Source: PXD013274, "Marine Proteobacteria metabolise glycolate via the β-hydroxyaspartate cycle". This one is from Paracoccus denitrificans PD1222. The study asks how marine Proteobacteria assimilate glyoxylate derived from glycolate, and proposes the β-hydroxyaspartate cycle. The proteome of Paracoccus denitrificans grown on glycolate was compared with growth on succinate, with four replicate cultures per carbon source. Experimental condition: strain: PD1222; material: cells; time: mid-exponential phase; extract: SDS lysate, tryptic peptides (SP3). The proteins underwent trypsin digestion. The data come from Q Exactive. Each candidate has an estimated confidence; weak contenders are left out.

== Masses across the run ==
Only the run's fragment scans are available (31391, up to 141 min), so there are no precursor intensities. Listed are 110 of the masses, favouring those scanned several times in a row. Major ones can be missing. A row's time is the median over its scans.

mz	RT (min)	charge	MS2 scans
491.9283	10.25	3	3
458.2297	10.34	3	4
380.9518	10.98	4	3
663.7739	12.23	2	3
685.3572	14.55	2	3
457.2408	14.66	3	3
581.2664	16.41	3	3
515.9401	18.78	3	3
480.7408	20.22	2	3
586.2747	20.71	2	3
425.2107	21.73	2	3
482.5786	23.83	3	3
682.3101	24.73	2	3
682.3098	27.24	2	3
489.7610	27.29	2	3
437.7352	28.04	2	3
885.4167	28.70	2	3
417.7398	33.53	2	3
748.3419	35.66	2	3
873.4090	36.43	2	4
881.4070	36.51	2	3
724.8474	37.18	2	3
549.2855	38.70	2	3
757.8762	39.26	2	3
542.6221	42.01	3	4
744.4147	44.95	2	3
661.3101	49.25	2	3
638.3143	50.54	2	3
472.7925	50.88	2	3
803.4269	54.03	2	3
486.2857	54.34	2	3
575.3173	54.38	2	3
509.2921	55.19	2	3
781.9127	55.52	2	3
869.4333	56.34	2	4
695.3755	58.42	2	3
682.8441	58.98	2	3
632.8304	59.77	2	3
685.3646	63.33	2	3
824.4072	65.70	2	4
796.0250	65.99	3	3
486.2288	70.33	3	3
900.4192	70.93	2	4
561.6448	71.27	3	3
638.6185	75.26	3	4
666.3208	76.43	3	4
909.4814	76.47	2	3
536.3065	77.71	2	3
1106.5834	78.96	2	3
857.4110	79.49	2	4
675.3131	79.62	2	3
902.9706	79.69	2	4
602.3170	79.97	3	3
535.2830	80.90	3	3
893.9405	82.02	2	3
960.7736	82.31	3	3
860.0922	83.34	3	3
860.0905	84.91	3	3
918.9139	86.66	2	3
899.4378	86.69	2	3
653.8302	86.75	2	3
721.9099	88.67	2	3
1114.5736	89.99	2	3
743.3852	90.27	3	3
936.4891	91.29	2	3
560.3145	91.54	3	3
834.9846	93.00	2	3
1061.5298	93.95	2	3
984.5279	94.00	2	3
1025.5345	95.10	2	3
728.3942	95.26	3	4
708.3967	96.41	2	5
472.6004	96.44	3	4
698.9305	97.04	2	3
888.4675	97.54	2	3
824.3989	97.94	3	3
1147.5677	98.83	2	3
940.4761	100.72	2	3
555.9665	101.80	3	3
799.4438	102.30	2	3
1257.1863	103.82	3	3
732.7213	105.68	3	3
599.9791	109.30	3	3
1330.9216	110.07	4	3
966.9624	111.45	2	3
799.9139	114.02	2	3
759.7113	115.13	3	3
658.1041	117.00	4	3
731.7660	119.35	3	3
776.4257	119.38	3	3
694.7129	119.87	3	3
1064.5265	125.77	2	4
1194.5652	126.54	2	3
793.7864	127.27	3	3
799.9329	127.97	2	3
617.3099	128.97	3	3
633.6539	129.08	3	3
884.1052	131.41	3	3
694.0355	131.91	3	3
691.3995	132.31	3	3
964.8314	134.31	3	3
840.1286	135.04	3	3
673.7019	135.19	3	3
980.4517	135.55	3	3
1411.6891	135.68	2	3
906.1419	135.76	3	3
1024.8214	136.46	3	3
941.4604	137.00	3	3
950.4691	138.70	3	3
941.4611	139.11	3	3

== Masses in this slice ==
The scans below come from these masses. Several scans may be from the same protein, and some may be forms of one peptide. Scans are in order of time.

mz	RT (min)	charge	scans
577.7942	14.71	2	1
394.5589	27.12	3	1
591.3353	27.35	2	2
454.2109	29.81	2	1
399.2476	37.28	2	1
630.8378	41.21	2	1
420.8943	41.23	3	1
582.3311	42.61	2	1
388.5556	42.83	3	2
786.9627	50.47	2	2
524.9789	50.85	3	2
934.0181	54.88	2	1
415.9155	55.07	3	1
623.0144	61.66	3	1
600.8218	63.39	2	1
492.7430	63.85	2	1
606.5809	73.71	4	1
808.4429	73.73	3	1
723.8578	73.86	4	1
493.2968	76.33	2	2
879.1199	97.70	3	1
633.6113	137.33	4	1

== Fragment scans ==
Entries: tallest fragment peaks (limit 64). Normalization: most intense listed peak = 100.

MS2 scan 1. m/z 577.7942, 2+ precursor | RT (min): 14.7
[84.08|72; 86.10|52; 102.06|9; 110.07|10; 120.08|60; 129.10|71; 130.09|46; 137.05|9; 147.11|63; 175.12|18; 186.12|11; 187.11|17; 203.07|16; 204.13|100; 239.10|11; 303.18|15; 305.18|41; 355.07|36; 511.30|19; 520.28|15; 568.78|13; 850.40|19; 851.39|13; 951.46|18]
Identified fragments: 147.11 y1, 204.13 y2, 305.18 y3, 520.28 y10 2+, 203.07 b2, 850.40 b8, 951.46 b9, 129.10 y1-H2O, 130.09 y1-NH3, 186.12 y2-H2O, 187.11 y2-NH3, 568.78 precursor-H2O 2+, 84.08 imm. K-NH3, 86.10 imm. L/I
Likeliest peptide: DSLGRSYATGK
Reliability: 0.99
Competing matches: -
Source protein: Small ribosomal subunit protein uS9 (rpsI, A1B6B0)

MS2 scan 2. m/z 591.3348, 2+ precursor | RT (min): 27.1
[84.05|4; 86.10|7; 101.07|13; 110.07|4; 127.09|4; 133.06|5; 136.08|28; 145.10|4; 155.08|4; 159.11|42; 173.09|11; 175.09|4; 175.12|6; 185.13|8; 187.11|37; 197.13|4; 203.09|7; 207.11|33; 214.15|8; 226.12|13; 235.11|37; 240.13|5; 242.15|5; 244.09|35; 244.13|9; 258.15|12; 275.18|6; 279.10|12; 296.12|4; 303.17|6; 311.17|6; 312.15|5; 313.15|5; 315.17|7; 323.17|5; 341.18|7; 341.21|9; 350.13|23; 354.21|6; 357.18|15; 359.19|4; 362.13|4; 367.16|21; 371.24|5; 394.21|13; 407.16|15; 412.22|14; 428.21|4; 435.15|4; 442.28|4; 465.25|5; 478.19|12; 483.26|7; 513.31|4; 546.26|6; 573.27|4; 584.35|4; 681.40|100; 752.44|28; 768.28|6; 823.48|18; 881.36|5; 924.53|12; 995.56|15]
Identified fragments: 175.12 y1, 371.24 y3, 442.28 y4, 513.31 y5, 584.35 y6, 681.40 y7, 341.21 y7 2+, 752.44 y8, 823.48 y9, 924.53 y10, 995.56 y11, 187.11 b2, 258.15 b3, 359.19 b4, 354.21 y3-NH3, 240.13 b3-H2O, 341.18 b4-H2O, 412.22 b5-H2O, 483.26 b6-H2O, 159.11 a2, 145.10 int. AT-CO, 155.08 int. AT-H2O, 173.09 int. AT, 197.13 int. PV, 226.12 int. ATA-H2O, 244.13 int. ATA, 311.17 int. AAPA, 315.17 int. ATAA
Likeliest peptide: SVATAAPAAAPVR
Reliability: 0.99
Competing matches: -
Source protein: Small ribosomal subunit protein uS9 (rpsI, A1B6B0)

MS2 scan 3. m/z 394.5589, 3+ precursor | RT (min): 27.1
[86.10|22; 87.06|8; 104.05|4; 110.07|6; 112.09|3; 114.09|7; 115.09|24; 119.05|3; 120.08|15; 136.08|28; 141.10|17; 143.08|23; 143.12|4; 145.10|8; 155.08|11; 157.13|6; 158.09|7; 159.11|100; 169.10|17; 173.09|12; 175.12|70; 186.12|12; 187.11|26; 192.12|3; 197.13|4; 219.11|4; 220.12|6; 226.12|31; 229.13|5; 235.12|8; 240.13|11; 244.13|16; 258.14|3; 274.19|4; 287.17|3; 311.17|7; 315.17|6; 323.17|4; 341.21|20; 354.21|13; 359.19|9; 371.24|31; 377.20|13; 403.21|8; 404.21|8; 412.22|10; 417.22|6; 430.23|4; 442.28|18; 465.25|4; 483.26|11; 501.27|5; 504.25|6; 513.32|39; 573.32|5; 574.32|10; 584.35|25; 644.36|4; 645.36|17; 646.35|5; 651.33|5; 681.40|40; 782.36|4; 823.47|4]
Same neutral mass as scan 2, at another charge and at about the same time. Recurring here: scan 2's y1, y3, y4, y5, y6, y7, y7 2+ and y9.
Identified fragments: 175.12 y1, 274.19 y2, 371.24 y3, 186.12 y3 2+, 442.28 y4, 513.32 y5, 584.35 y6, 681.40 y7, 341.21 y7 2+, 823.47 y9, 187.11 b2, 258.14 b3, 359.19 b4, 430.23 b5, 501.27 b6, 158.09 y1-NH3, 354.21 y3-NH3, 169.10 b2-H2O, 240.13 b3-H2O, 412.22 b5-H2O, 483.26 b6-H2O, 159.11 a2, 115.09 int. AA-CO, 143.08 int. AA, 145.10 int. AT-CO, 155.08 int. AT-H2O, 173.09 int. AT, 197.13 int. PV, 226.12 int. ATA-H2O, 244.13 int. ATA, 311.17 int. AAPA, 315.17 int. ATAA, 112.09 imm. R-NH3
Likeliest peptide: SVATAAPAAAPVR
Reliability: 0.99
Competing matches: -
Source protein: Small ribosomal subunit protein uS9 (rpsI, A1B6B0)

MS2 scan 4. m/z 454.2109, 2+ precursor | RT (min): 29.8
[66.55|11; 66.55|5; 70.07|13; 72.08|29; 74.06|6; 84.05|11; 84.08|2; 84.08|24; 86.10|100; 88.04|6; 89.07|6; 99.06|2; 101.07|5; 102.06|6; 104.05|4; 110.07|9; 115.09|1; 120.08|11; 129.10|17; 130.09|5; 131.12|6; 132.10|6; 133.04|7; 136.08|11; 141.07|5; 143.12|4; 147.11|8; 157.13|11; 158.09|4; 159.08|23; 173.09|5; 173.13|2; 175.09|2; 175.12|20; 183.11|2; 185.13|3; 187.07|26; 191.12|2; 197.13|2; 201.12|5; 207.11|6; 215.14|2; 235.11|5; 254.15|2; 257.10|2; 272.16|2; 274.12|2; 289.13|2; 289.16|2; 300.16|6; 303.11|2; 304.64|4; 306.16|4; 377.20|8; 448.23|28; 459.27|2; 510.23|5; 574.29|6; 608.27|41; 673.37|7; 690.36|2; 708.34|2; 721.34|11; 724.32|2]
Identified fragments: 175.12 y1, 306.16 y2, 377.20 y3, 448.23 y4, 608.27 y5, 304.64 y5 2+, 721.34 y6, 187.07 b2, 300.16 b3, 158.09 y1-NH3, 289.13 y2-NH3, 88.04 a1, 159.08 a2, 272.16 a3, 157.13 int. AL-CO, 185.13 int. AL, 274.12 int. LC[Carbamidomethyl], 303.11 int. C[Carbamidomethyl]AA, 86.10 imm. L/I, 104.05 imm. M, 133.04 imm. C(cam)
Likeliest peptide: DALC[Carbamidomethyl]AAMR
Reliability: 0.99
Competing matches: -
Source protein: Putative transcriptional regulator, GntR family (Pden_4380, A1BAA0)

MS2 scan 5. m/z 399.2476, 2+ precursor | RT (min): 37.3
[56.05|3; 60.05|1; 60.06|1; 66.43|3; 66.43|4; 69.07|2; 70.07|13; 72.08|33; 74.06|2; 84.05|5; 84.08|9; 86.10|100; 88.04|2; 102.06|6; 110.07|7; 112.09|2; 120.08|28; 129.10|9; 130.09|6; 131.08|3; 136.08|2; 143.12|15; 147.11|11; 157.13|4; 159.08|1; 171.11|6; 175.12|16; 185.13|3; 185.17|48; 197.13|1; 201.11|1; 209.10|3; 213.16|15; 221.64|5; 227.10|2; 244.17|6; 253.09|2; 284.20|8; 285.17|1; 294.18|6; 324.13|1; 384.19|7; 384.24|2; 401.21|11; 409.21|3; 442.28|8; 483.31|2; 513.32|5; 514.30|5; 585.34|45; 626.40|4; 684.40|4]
Identified fragments: 175.12 y1, 401.21 y3, 514.30 y4, 585.34 y5, 684.40 y6, 213.16 b2, 284.20 b3, 384.19 y3-NH3, 185.17 a2, 143.12 int. VA-CO, 157.13 int. AL-CO, 171.11 int. VA, 185.13 int. AL, 227.10 int. PE, 70.07 imm. P, 72.08 imm. V, 84.05 imm. E-H2O, 86.10 imm. L/I, 102.06 imm. E, 112.09 imm. R-NH3
Likeliest peptide: LVALPER
Reliability: 0.98
Competing matches: -
Source protein: Putative transcriptional regulator, GntR family (Pden_4380, A1BAA0)

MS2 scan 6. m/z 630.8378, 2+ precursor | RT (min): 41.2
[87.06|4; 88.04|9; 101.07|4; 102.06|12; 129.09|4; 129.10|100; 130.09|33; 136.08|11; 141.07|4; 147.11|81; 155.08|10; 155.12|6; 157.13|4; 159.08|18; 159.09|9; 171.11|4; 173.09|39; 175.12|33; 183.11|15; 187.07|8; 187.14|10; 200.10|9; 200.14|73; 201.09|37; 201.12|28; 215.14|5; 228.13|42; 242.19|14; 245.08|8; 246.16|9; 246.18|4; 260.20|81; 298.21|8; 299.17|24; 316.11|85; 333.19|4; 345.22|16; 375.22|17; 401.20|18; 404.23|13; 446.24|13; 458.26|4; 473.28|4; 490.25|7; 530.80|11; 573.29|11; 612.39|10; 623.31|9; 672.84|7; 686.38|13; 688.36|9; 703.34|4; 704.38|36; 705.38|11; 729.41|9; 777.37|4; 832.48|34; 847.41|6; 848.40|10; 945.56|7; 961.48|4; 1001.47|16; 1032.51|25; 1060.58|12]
Identified fragments: 147.11 y1, 260.20 y2, 375.22 y3, 490.25 y4, 704.38 y6, 832.48 y7, 945.56 y8, 473.28 y8 2+, 530.80 y9 2+, 201.09 b2, 316.11 b3, 1001.47 b9, 129.10 y1-H2O, 130.09 y1-NH3, 242.19 y2-H2O, 686.38 y6-H2O, 173.09 a2, 187.14 int. TL-CO, 215.14 int. TL, 245.08 int. ED, 458.26 int. DIKT, 88.04 imm. D, 102.06 imm. E
Likeliest peptide: AEDIKTLDDLK
Reliability: 0.99
Competing matches: -
Source protein: Small ribosomal subunit protein uS9 (rpsI, A1B6B0)

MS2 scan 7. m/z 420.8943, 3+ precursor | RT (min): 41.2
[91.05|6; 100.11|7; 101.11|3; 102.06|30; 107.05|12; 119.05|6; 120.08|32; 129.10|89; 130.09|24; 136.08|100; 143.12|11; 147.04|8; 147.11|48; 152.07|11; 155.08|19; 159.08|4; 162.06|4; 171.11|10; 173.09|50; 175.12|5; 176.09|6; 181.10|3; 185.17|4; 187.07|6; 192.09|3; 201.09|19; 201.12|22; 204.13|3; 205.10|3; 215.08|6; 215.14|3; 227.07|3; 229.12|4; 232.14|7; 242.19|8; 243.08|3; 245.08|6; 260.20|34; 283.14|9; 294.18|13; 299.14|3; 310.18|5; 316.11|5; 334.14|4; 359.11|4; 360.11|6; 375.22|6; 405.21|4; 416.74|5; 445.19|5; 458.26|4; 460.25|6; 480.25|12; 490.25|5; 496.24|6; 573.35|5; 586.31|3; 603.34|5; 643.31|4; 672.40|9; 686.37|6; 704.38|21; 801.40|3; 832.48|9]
The same neutral mass as scan 6, in a different charge state and at about the same time. Shared peaks include that scan's b2, b3, y1, y2, y3, y4, y6 and y7.
Identified fragments: 147.11 y1, 260.20 y2, 375.22 y3, 490.25 y4, 603.34 y5, 704.38 y6, 832.48 y7, 416.74 y7 2+, 201.09 b2, 316.11 b3, 129.10 y1-H2O, 130.09 y1-NH3, 242.19 y2-H2O, 586.31 y5-NH3, 686.37 y6-H2O, 173.09 a2, 445.19 int. TLDD, 458.26 int. DIKT, 101.11 imm. K, 102.06 imm. E
Likeliest peptide: AEDIKTLDDLK
Reliability: 0.99
Competing matches: -
Source protein: Small ribosomal subunit protein uS9 (rpsI, A1B6B0)

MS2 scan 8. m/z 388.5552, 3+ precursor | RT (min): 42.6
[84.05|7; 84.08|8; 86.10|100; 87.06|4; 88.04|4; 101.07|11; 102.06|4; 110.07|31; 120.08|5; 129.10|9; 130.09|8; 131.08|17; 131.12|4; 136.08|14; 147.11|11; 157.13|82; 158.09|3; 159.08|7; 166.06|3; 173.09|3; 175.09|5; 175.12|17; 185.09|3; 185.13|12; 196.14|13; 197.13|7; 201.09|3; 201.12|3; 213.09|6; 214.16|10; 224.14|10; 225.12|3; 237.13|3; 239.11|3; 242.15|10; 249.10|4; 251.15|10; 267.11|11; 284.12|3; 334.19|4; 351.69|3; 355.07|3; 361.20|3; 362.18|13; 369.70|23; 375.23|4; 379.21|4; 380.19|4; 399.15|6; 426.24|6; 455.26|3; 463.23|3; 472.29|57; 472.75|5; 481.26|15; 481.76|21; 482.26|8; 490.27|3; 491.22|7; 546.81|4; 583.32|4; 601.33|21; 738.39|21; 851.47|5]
Identified fragments: 175.12 y1, 375.23 y3, 472.29 y4, 601.33 y5, 738.39 y6, 369.70 y6 2+, 851.47 y7, 426.24 y7 2+, 490.27 y8 2+, 546.81 y9 2+, 185.13 b2, 158.09 y1-NH3, 455.26 y4-NH3, 583.32 y5-H2O, 481.26 y8-H2O 2+, 481.76 y8-NH3 2+, 157.13 a2, 185.09 int. PS, 201.12 int. SL, 214.16 int. LQ-CO, 239.11 int. HE-CO, 242.15 int. LQ, 249.10 int. HE-H2O, 251.15 int. LH, 267.11 int. HE, 362.18 int. LHE-H2O, 379.21 int. QLH, 380.19 int. LHE, 84.05 imm. E-H2O, 86.10 imm. L/I, 101.07 imm. Q, 102.06 imm. E, 110.07 imm. H
Likeliest peptide: ALQLHEPSLR
Reliability: 0.99
Competing matches: -
Source protein: Small ribosomal subunit protein uS9 (rpsI, A1B6B0)

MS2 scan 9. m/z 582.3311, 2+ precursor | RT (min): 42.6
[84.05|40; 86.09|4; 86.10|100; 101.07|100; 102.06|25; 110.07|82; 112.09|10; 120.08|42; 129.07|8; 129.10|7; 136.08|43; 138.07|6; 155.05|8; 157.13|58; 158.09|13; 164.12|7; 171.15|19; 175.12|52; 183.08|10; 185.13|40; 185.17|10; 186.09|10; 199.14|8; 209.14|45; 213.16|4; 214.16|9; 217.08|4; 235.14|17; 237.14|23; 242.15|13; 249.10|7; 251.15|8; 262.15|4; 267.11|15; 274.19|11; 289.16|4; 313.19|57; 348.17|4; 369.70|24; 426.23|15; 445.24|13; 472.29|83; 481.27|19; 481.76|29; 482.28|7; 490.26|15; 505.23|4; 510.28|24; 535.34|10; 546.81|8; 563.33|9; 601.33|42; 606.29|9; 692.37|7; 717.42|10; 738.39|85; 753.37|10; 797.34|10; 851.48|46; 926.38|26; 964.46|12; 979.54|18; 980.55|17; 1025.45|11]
The same neutral mass as scan 8, in a different charge state and at about the same time. Shared peaks include scan 8's b2, y1, y4, y5, y6, y6 2+, y7 and y9 2+.
Identified fragments: 175.12 y1, 472.29 y4, 601.33 y5, 738.39 y6, 369.70 y6 2+, 851.48 y7, 979.54 y8, 546.81 y9 2+, 185.13 b2, 313.19 b3, 563.33 b5, 692.37 b6, 158.09 y1-NH3, 481.27 y8-H2O 2+, 481.76 y8-NH3 2+, 157.13 a2, 535.34 a5, 214.16 int. LQ-CO, 242.15 int. LQ, 249.10 int. HE-H2O, 251.15 int. LH, 267.11 int. HE, 84.05 imm. E-H2O, 86.10 imm. L/I, 101.07 imm. Q, 102.06 imm. E, 110.07 imm. H, 112.09 imm. R-NH3
Likeliest peptide: ALQLHEPSLR
Reliability: 0.99
Competing matches: -
Source protein: Small ribosomal subunit protein uS9 (rpsI, A1B6B0)

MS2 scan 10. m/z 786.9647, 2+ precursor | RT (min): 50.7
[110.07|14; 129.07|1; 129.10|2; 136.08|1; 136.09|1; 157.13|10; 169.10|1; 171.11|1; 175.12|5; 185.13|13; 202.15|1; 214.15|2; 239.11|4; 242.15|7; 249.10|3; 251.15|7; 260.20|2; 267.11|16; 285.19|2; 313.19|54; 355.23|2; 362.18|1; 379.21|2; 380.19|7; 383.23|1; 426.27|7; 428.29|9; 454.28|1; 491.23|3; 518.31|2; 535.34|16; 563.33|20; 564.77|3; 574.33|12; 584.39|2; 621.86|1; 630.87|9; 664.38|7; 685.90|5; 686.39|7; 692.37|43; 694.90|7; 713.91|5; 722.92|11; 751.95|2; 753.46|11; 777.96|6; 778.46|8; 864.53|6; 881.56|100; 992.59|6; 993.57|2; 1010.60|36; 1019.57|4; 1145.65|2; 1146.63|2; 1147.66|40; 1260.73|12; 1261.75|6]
Against scan 9, the neutral mass is about 409.27 Da heavier. Recurring here: that scan's b2, b3, b5 and b6. Shifted by that mass, divided by the ion's charge: scan 9's y1 to 584.39 (y5 here), y4 to 881.56 (y8 here), y5 to 1010.60 (y9 here), y6 to 1147.66 (y10 here), y6 2+ to 574.33 (y10 2+ here).
Identified fragments: 260.20 y2, 428.29 y4, 584.39 y5, 881.56 y8, 1010.60 y9, 1147.66 y10, 574.33 y10 2+, 1260.73 y11, 630.87 y11 2+, 694.90 y12 2+, 185.13 b2, 313.19 b3, 426.27 b4, 563.33 b5, 692.37 b6, 1145.65 b10, 713.91 b13 2+, 129.10 y1-H2O, 864.53 y8-NH3, 992.59 y9-H2O, 993.57 y9-NH3, 685.90 y12-H2O 2+, 686.39 y12-NH3 2+, 157.13 a2, 285.19 a3, 535.34 a5, 664.38 a6, 777.96 precursor-H2O 2+, 778.46 precursor-NH3 2+, 169.10 int. PA, 214.15 int. LQ-CO, 239.11 int. HE-CO, 242.15 int. LQ, 249.10 int. HE-H2O, 251.15 int. LH, 267.11 int. HE, 355.23 int. LQL, 362.18 int. LHE-H2O, 379.21 int. QLH, 380.19 int. LHE, 454.28 int. PSLR, 110.07 imm. H
Likeliest peptide: ALQLHEPSLRPALK
Reliability: 0.99
Competing matches: -
Source protein: Small ribosomal subunit protein uS9 (rpsI, A1B6B0)

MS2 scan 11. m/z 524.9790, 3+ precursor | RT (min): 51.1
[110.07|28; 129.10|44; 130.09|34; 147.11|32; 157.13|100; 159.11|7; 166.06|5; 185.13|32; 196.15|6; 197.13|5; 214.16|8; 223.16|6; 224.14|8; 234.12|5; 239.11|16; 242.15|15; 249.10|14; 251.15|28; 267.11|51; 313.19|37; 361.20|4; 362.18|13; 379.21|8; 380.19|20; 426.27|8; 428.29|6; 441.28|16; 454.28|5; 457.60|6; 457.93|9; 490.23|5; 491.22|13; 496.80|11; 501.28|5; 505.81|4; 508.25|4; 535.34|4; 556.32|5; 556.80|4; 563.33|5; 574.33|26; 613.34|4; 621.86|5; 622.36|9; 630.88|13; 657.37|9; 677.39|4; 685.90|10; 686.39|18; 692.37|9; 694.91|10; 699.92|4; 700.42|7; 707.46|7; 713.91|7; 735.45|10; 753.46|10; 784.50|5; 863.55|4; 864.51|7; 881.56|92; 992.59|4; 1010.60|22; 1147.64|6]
The same neutral mass as scan 10, at another charge and at about the same time. The peaks in common include scan 10's b6, b13 2+, y4, y8, y9, y10 2+, y11 2+ and y12 2+.
Identified fragments: 147.11 y1, 428.29 y4, 784.50 y7, 881.56 y8, 441.28 y8 2+, 1010.60 y9, 505.81 y9 2+, 574.33 y10 2+, 630.88 y11 2+, 694.91 y12 2+, 185.13 b2, 313.19 b3, 426.27 b4, 563.33 b5, 692.37 b6, 621.86 b11 2+, 657.37 b12 2+, 713.91 b13 2+, 129.10 y1-H2O, 130.09 y1-NH3, 863.55 y8-H2O, 992.59 y9-H2O, 496.80 y9-H2O 2+, 622.36 y11-NH3 2+, 685.90 y12-H2O 2+, 686.39 y12-NH3 2+, 613.34 b11-NH3 2+, 157.13 a2, 535.34 a5, 214.16 int. LQ-CO, 223.16 int. LH-CO, 239.11 int. HE-CO, 242.15 int. LQ, 249.10 int. HE-H2O, 251.15 int. LH, 267.11 int. HE, 362.18 int. LHE-H2O, 379.21 int. QLH, 380.19 int. LHE, 454.28 int. PSLR, 508.25 int. QLHE, 110.07 imm. H
Likeliest peptide: ALQLHEPSLRPALK
Reliability: 0.99
Competing matches: -
Source protein: Small ribosomal subunit protein uS9 (rpsI, A1B6B0)

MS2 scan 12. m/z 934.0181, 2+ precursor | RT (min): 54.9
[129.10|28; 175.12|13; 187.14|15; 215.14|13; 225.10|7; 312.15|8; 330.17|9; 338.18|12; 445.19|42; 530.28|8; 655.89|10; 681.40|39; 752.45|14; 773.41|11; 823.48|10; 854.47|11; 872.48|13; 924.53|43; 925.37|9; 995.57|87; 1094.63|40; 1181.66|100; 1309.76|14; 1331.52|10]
Relative to scan 2, the neutral mass is about 685.37 Da heavier. Shared peaks include scan 2's y1, y7, y8, y9, y10 and y11. Shifted by that mass: scan 2's b2 to 872.48 (b8 here).
Identified fragments: 175.12 y1, 681.40 y7, 752.45 y8, 823.48 y9, 924.53 y10, 995.57 y11, 1094.63 y12, 1181.66 y13, 1309.76 y14, 215.14 b2, 330.17 b3, 445.19 b4, 773.41 b7, 872.48 b8, 312.15 b3-H2O, 187.14 a2
Likeliest peptide: TLDDLKSVATAAPAAAPVR
Reliability: 0.99
Competing matches: -
Source protein: Small ribosomal subunit protein uS9 (rpsI, A1B6B0)

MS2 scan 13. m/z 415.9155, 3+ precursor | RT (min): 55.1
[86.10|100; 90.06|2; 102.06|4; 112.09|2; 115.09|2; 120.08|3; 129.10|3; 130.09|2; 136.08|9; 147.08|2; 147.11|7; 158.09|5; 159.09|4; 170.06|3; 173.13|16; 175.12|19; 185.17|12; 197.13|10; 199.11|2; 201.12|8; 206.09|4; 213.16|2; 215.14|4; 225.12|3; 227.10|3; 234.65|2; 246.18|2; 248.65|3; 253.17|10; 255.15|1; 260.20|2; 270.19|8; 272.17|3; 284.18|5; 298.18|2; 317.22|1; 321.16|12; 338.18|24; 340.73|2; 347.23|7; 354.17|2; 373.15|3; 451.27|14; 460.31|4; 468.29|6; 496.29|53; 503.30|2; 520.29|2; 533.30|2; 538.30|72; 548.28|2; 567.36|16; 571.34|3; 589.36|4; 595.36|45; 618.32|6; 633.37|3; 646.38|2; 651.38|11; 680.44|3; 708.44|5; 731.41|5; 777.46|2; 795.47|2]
Identified fragments: 175.12 y1, 338.18 y2, 451.27 y3, 538.30 y4, 651.38 y5, 270.19 b2, 496.29 b4, 248.65 b4 2+, 595.36 b5, 298.18 b5 2+, 708.44 b6, 795.47 b7, 158.09 y1-NH3, 321.16 y2-NH3, 520.29 y4-H2O, 633.37 y5-H2O, 253.17 b2-NH3, 777.46 b7-H2O, 468.29 a4, 567.36 a5, 680.44 a6, 173.13 int. LS-CO, 199.11 int. PE-CO, 201.12 int. LS, 227.10 int. PE, 86.10 imm. L/I, 102.06 imm. E, 112.09 imm. R-NH3, 136.08 imm. Y
Likeliest peptide: IRPEVLSIYR
Reliability: 0.99
Competing matches: -
Source protein: Putative transcriptional regulator, GntR family (Pden_4380, A1BAA0)
Probably co-isolated: VLDWAVK [z=2] - 147.11 y1, 213.16 b2, 246.18 y2, 317.22 y3, 503.30 y4, 618.32 y5, 731.41 y6

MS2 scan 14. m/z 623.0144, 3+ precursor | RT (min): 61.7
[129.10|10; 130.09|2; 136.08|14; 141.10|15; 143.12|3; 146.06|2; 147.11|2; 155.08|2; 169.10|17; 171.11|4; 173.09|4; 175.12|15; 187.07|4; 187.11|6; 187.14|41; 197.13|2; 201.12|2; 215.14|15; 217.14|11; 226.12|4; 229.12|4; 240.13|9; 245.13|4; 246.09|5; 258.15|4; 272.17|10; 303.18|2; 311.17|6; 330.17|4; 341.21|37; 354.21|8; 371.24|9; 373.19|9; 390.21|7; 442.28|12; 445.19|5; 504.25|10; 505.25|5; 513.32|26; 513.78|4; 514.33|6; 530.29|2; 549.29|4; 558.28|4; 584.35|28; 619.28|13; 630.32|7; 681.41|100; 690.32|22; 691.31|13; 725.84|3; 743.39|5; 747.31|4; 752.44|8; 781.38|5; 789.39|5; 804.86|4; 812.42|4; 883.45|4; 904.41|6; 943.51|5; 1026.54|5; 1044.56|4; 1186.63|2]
Same neutral mass as scan 12, at another charge, but 7 min later. The peaks in common include that scan's b2, b3, b4, y1, y7 and y8.
Identified fragments: 175.12 y1, 371.24 y3, 442.28 y4, 513.32 y5, 584.35 y6, 681.41 y7, 341.21 y7 2+, 752.44 y8, 215.14 b2, 330.17 b3, 445.19 b4, 558.28 b5, 943.51 b9, 1044.56 b10, 1186.63 b12, 354.21 y3-NH3, 197.13 b2-H2O, 1026.54 b10-H2O, 513.78 b10-H2O 2+, 549.29 b11-H2O 2+, 187.14 a2, 530.29 a5, 141.10 int. AP-CO, 143.12 int. VA-CO, 155.08 int. AT-H2O, 169.10 int. AP, 171.11 int. VA, 173.09 int. AT, 187.11 int. SV, 201.12 int. LD-CO, 229.12 int. LD, 240.13 int. AAP, 258.15 int. SVA, 311.17 int. AAPA
Likeliest peptide: TLDDLKSVATAAPAAAPVR
Reliability: 0.99
Competing matches: -
Source protein: Small ribosomal subunit protein uS9 (rpsI, A1B6B0)
Probably co-isolated: MIQMQTNLDVADNSGAR [z=3] - 245.13 b2, 303.18 y3, 373.19 b3, 390.21 y4, 504.25 y5, 619.28 y6, 690.32 y7, 789.39 y8, 904.41 y9

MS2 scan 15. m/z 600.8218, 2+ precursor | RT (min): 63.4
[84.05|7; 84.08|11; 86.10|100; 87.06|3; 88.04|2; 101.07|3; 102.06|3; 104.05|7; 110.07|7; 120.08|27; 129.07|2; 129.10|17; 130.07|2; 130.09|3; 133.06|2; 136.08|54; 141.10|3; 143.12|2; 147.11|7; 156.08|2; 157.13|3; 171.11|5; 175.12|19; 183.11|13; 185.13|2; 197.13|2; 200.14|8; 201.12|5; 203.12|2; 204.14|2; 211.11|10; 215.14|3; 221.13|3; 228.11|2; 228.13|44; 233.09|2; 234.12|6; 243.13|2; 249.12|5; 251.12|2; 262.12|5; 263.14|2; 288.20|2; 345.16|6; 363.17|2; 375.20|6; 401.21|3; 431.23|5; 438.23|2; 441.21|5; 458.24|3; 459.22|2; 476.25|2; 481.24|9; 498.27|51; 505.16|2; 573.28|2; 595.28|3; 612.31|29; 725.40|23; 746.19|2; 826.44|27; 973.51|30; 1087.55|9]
Identified fragments: 175.12 y1, 401.21 y3, 498.27 y4, 612.31 y5, 725.40 y6, 826.44 y7, 973.51 y8, 1087.55 y9, 228.13 b2, 375.20 b3, 476.25 b4, 481.24 y4-NH3, 595.28 y5-NH3, 211.11 b2-NH3, 458.24 b4-H2O, 459.22 b4-NH3, 200.14 a2, 197.13 int. TL-H2O, 215.14 int. TL, 221.13 int. FT-CO, 234.12 int. NF-CO, 249.12 int. FT, 262.12 int. NF, 345.16 int. NFT-H2O, 363.17 int. NFT, 84.05 imm. E-H2O, 86.10 imm. L/I, 87.06 imm. N, 102.06 imm. E, 120.08 imm. F
Likeliest peptide: INFTLNPPER
Reliability: 0.99
Competing matches: -
Source protein: Putative transcriptional regulator, GntR family (Pden_4380, A1BAA0)

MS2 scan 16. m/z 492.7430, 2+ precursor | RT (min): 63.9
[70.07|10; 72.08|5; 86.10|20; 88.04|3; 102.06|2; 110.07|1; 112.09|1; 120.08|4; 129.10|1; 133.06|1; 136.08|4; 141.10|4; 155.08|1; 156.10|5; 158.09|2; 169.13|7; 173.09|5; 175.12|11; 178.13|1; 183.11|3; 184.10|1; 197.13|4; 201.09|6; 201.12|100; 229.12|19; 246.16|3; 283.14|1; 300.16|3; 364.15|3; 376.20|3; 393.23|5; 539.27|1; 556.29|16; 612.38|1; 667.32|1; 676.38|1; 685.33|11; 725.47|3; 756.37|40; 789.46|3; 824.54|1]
Identified fragments: 175.12 y1, 246.16 y2, 393.23 y3, 556.29 y4, 685.33 y5, 756.37 y6, 229.12 b2, 300.16 b3, 158.09 y1-NH3, 376.20 y3-NH3, 539.27 y4-NH3, 667.32 y5-H2O, 88.04 a1, 201.12 a2, 173.09 int. AE-CO, 201.09 int. AE, 364.15 int. AEY, 86.10 imm. L/I, 102.06 imm. E, 112.09 imm. R-NH3, 120.08 imm. F, 136.08 imm. Y
Likeliest peptide: DIAEYFAR
Reliability: 0.99
Competing matches: -
Source protein: Small ribosomal subunit protein uS9 (rpsI, A1B6B0)

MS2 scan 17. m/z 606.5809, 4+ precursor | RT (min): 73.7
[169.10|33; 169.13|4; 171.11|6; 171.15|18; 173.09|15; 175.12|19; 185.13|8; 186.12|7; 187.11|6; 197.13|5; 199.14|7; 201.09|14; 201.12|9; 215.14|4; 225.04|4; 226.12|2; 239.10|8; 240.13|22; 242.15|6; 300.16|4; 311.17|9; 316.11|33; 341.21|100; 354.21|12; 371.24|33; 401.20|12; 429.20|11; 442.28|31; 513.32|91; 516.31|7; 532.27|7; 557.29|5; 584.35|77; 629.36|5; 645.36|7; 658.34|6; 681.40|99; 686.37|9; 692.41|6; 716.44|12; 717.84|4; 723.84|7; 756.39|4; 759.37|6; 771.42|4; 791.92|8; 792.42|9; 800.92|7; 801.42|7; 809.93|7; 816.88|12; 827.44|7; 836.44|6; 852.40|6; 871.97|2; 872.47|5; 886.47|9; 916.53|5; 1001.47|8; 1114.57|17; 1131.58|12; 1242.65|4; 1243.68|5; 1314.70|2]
Relative to scan 12, the neutral mass is about 556.27 Da heavier. Recurring here: scan 12's y1 and y7. Moved by the same mass: that scan's b2 to 771.42 (b7 here), b4 to 1001.47 (b9 here).
Identified fragments: 175.12 y1, 371.24 y3, 186.12 y3 2+, 442.28 y4, 513.32 y5, 584.35 y6, 681.40 y7, 341.21 y7 2+, 201.09 b2, 316.11 b3, 429.20 b4, 557.29 b5, 658.34 b6, 771.42 b7, 1001.47 b9, 1114.57 b10, 1242.65 b11, 800.92 b15 2+, 836.44 b16 2+, 871.97 b17 2+, 354.21 y3-NH3, 791.92 b15-H2O 2+, 827.44 b16-H2O 2+, 173.09 a2, 401.20 a4, 169.10 int. AP, 169.13 int. PV-CO, 171.11 int. VA, 187.11 int. SV, 197.13 int. PV, 215.14 int. TL, 240.13 int. AAP, 311.17 int. AAPA, 792.42 b15-H2O 2+ isotope, 801.42 b15 2+ isotope
Likeliest peptide: AEDIKTLDDLKSVATAAPAAAPVR
Reliability: 0.90
Competing matches: -
Source protein: Small ribosomal subunit protein uS9 (rpsI, A1B6B0)

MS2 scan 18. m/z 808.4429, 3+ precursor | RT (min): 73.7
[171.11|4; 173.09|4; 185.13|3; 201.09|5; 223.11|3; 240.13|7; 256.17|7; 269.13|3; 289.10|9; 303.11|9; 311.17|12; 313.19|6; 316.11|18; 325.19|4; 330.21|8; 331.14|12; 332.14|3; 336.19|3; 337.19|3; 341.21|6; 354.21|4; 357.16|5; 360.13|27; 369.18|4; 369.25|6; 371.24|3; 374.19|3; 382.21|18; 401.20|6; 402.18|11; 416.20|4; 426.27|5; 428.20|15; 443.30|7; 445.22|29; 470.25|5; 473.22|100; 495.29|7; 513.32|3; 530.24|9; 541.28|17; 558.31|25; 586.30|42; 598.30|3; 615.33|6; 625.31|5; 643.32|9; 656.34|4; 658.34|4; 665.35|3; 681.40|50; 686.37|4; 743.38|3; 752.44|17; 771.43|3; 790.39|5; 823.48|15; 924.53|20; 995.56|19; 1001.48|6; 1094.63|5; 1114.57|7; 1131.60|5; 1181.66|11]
The same neutral mass as scan 17, in a different charge state and at about the same time. Recurring here: scan 17's b6, b7, b9, b10, y3, y5, y7 and y7 2+.
Identified fragments: 371.24 y3, 513.32 y5, 681.40 y7, 341.21 y7 2+, 752.44 y8, 823.48 y9, 924.53 y10, 995.56 y11, 1094.63 y12, 1181.66 y13, 201.09 b2, 316.11 b3, 658.34 b6, 771.43 b7, 1001.48 b9, 1114.57 b10, 665.35 b12 2+, 354.21 y3-NH3, 656.34 b12-H2O 2+, 173.09 a2, 240.13 int. AAP, 311.17 int. AAPA
Likeliest peptide: AEDIKTLDDLKSVATAAPAAAPVR
Reliability: 0.99
Competing matches: -
Source protein: Small ribosomal subunit protein uS9 (rpsI, A1B6B0)

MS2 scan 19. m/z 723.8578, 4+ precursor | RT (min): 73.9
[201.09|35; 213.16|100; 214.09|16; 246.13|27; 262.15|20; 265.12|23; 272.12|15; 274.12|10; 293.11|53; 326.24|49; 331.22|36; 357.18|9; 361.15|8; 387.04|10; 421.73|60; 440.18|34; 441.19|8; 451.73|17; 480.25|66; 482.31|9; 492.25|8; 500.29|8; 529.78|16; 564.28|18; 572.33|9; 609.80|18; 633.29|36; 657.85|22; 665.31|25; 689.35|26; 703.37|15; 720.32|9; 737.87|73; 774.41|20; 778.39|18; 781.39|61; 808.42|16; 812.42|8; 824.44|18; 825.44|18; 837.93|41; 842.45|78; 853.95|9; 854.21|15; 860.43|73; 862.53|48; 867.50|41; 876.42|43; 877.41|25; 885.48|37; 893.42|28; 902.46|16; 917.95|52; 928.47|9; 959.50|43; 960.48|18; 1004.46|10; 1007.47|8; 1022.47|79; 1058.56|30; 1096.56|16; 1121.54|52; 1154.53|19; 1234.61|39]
Identified fragments: 331.22 y2, 842.45 y7, 421.73 y7 2+, 689.35 y12 2+, 737.87 y13 2+, 492.25 y13 3+, 781.39 y14 2+, 837.93 y15 2+, 917.95 y16 2+, 572.33 b5, 703.37 b6, 774.41 b7, 902.46 b8, 451.73 b8 2+, 959.50 b9, 480.25 b9 2+, 1058.56 b10, 529.78 b10 2+, 609.80 b11 2+, 824.44 y7-H2O, 272.12 int. SPS, 274.12 int. AMA, 361.15 int. C[Carbamidomethyl]IS, 633.29 int. PSSVFD, 825.44 y7-H2O isotope
Likeliest peptide: LLHHAMAQGVC[Carbamidomethyl]ISPSSVFDPEGLDRR
Reliability: 0.90
Competing matches: -
Source protein: Putative transcriptional regulator, GntR family (Pden_4380, A1BAA0)

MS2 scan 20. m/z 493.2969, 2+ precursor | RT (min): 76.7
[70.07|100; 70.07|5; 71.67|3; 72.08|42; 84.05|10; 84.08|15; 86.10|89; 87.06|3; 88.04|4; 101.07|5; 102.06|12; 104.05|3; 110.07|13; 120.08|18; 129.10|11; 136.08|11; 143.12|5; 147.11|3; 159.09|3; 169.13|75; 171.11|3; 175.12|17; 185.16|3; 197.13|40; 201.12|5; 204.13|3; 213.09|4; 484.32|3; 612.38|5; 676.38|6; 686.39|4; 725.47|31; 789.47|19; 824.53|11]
Identified fragments: nothing assigned
Likeliest peptide: unidentified

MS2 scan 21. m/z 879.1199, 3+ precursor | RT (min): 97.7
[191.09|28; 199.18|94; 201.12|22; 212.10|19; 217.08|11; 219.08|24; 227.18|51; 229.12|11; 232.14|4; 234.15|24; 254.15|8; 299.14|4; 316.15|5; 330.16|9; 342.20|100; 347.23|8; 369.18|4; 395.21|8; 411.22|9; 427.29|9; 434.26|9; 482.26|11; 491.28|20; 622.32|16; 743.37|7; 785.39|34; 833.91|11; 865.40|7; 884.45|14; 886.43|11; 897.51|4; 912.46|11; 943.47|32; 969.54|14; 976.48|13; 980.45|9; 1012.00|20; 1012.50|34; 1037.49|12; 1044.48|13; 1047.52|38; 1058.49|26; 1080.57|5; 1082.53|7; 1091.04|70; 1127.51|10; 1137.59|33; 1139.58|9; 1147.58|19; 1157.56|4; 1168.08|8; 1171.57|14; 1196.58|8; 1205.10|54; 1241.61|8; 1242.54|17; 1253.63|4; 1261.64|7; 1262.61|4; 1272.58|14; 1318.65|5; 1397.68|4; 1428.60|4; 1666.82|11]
Identified fragments: 234.15 y2, 347.23 y3, 434.26 y4, 491.28 y5, 622.32 y6, 785.39 y7, 884.45 y8, 1080.57 y10, 1137.59 y11, 1666.82 y16, 833.91 y16 2+, 976.48 y18 2+, 1012.00 y19 2+, 1047.52 y20 2+, 1091.04 y21 2+, 1147.58 y22 2+, 1205.10 y23 2+, 1261.64 y24 2+, 227.18 b2, 342.20 b3, 969.54 b9, 1397.68 y13-H2O, 1082.53 y21-NH3 2+, 1196.58 y23-NH3 2+, 199.18 a2, 201.12 int. LS, 229.12 int. LD, 254.15 int. GPV, 316.15 int. DLS, 369.18 int. DGPV, 1012.50 y19 2+ isotope
Likeliest peptide: LLDLSAAERPGPYDGPVVYMGSLSK
Reliability: 0.99
Competing matches: -
Source protein: Putative transcriptional regulator, GntR family (Pden_4380, A1BAA0)
Probably co-isolated: TDLWDFDANFEGAEK [z=2] - 217.08 b2, 330.16 b3, 865.40 y8, 1127.51 y10, 1428.60 y12

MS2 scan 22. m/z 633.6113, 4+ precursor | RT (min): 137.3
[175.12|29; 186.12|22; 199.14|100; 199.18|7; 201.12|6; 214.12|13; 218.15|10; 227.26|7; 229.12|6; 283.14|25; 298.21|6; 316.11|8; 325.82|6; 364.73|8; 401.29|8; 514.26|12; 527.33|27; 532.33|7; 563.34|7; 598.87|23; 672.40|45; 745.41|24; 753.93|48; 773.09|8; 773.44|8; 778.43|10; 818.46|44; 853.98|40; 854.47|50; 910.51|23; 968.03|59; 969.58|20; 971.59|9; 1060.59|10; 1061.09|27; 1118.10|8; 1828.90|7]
Identified fragments: 175.12 y1, 401.29 y3, 532.33 y4, 969.58 y8, 563.34 y9 2+, 598.87 y10 2+, 672.40 y11 2+, 753.93 y12 2+, 818.46 y13 2+, 853.98 y14 2+, 910.51 y15 2+, 968.03 y16 2+, 1060.59 y18 2+, 745.41 y19 3+, 778.43 y20 3+, 199.14 b2, 298.21 b3, 186.12 int. GK, 201.12 int. DI-CO, 214.12 int. VN, 229.12 int. DI, 854.47 y14 2+ isotope
Likeliest peptide: VVVNGKDIAEYFARPVLQMILR
Reliability: 0.99
Competing matches: -
Source protein: Small ribosomal subunit protein uS9 (rpsI, A1B6B0)

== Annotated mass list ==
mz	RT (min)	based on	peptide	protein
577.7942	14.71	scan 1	DSLGRSYATGK	rpsI
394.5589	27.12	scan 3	SVATAAPAAAPVR	rpsI
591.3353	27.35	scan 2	SVATAAPAAAPVR	rpsI
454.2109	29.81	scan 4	DALC[Carbamidomethyl]AAMR	Putative transcriptional regulator, GntR family (A1BAA0)
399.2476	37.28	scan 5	LVALPER	Putative transcriptional regulator, GntR family (A1BAA0)
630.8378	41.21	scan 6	AEDIKTLDDLK	rpsI
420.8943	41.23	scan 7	AEDIKTLDDLK	rpsI
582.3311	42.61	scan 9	ALQLHEPSLR	rpsI
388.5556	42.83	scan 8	ALQLHEPSLR	rpsI
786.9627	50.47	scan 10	ALQLHEPSLRPALK	rpsI
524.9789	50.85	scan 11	ALQLHEPSLRPALK	rpsI
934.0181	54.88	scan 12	TLDDLKSVATAAPAAAPVR	rpsI
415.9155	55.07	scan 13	IRPEVLSIYR	Putative transcriptional regulator, GntR family (A1BAA0)
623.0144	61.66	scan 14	TLDDLKSVATAAPAAAPVR	rpsI
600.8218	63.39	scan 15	INFTLNPPER	Putative transcriptional regulator, GntR family (A1BAA0)
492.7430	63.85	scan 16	DIAEYFAR	rpsI
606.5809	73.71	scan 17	AEDIKTLDDLKSVATAAPAAAPVR	rpsI
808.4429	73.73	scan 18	AEDIKTLDDLKSVATAAPAAAPVR	rpsI
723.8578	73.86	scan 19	LLHHAMAQGVC[Carbamidomethyl]ISPSSVFDPEGLDRR	Putative transcriptional regulator, GntR family (A1BAA0)
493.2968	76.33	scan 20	unassigned	-
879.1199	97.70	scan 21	LLDLSAAERPGPYDGPVVYMGSLSK	Putative transcriptional regulator, GntR family (A1BAA0)
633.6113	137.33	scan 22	VVVNGKDIAEYFARPVLQMILR	rpsI

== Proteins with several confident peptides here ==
- Scans 1, 2, 3, 6, 7, 8, 9, 10, 11, 12, 14, 16, 17, 18 and 22: 9 peptides of Small ribosomal subunit protein uS9 (rpsI, A1B6B0). These scans cover residues 2-25, 30-40, 57-78 and 115-128 of its 159 residues.
- Scans 4, 5, 13, 15, 19 and 21: 6 peptides of Putative transcriptional regulator, GntR family (Pden_4380, A1BAA0). These scans cover residues 190-196, 229-253, 305-314, 318-325, 357-382 and 386-395 of its 415 residues.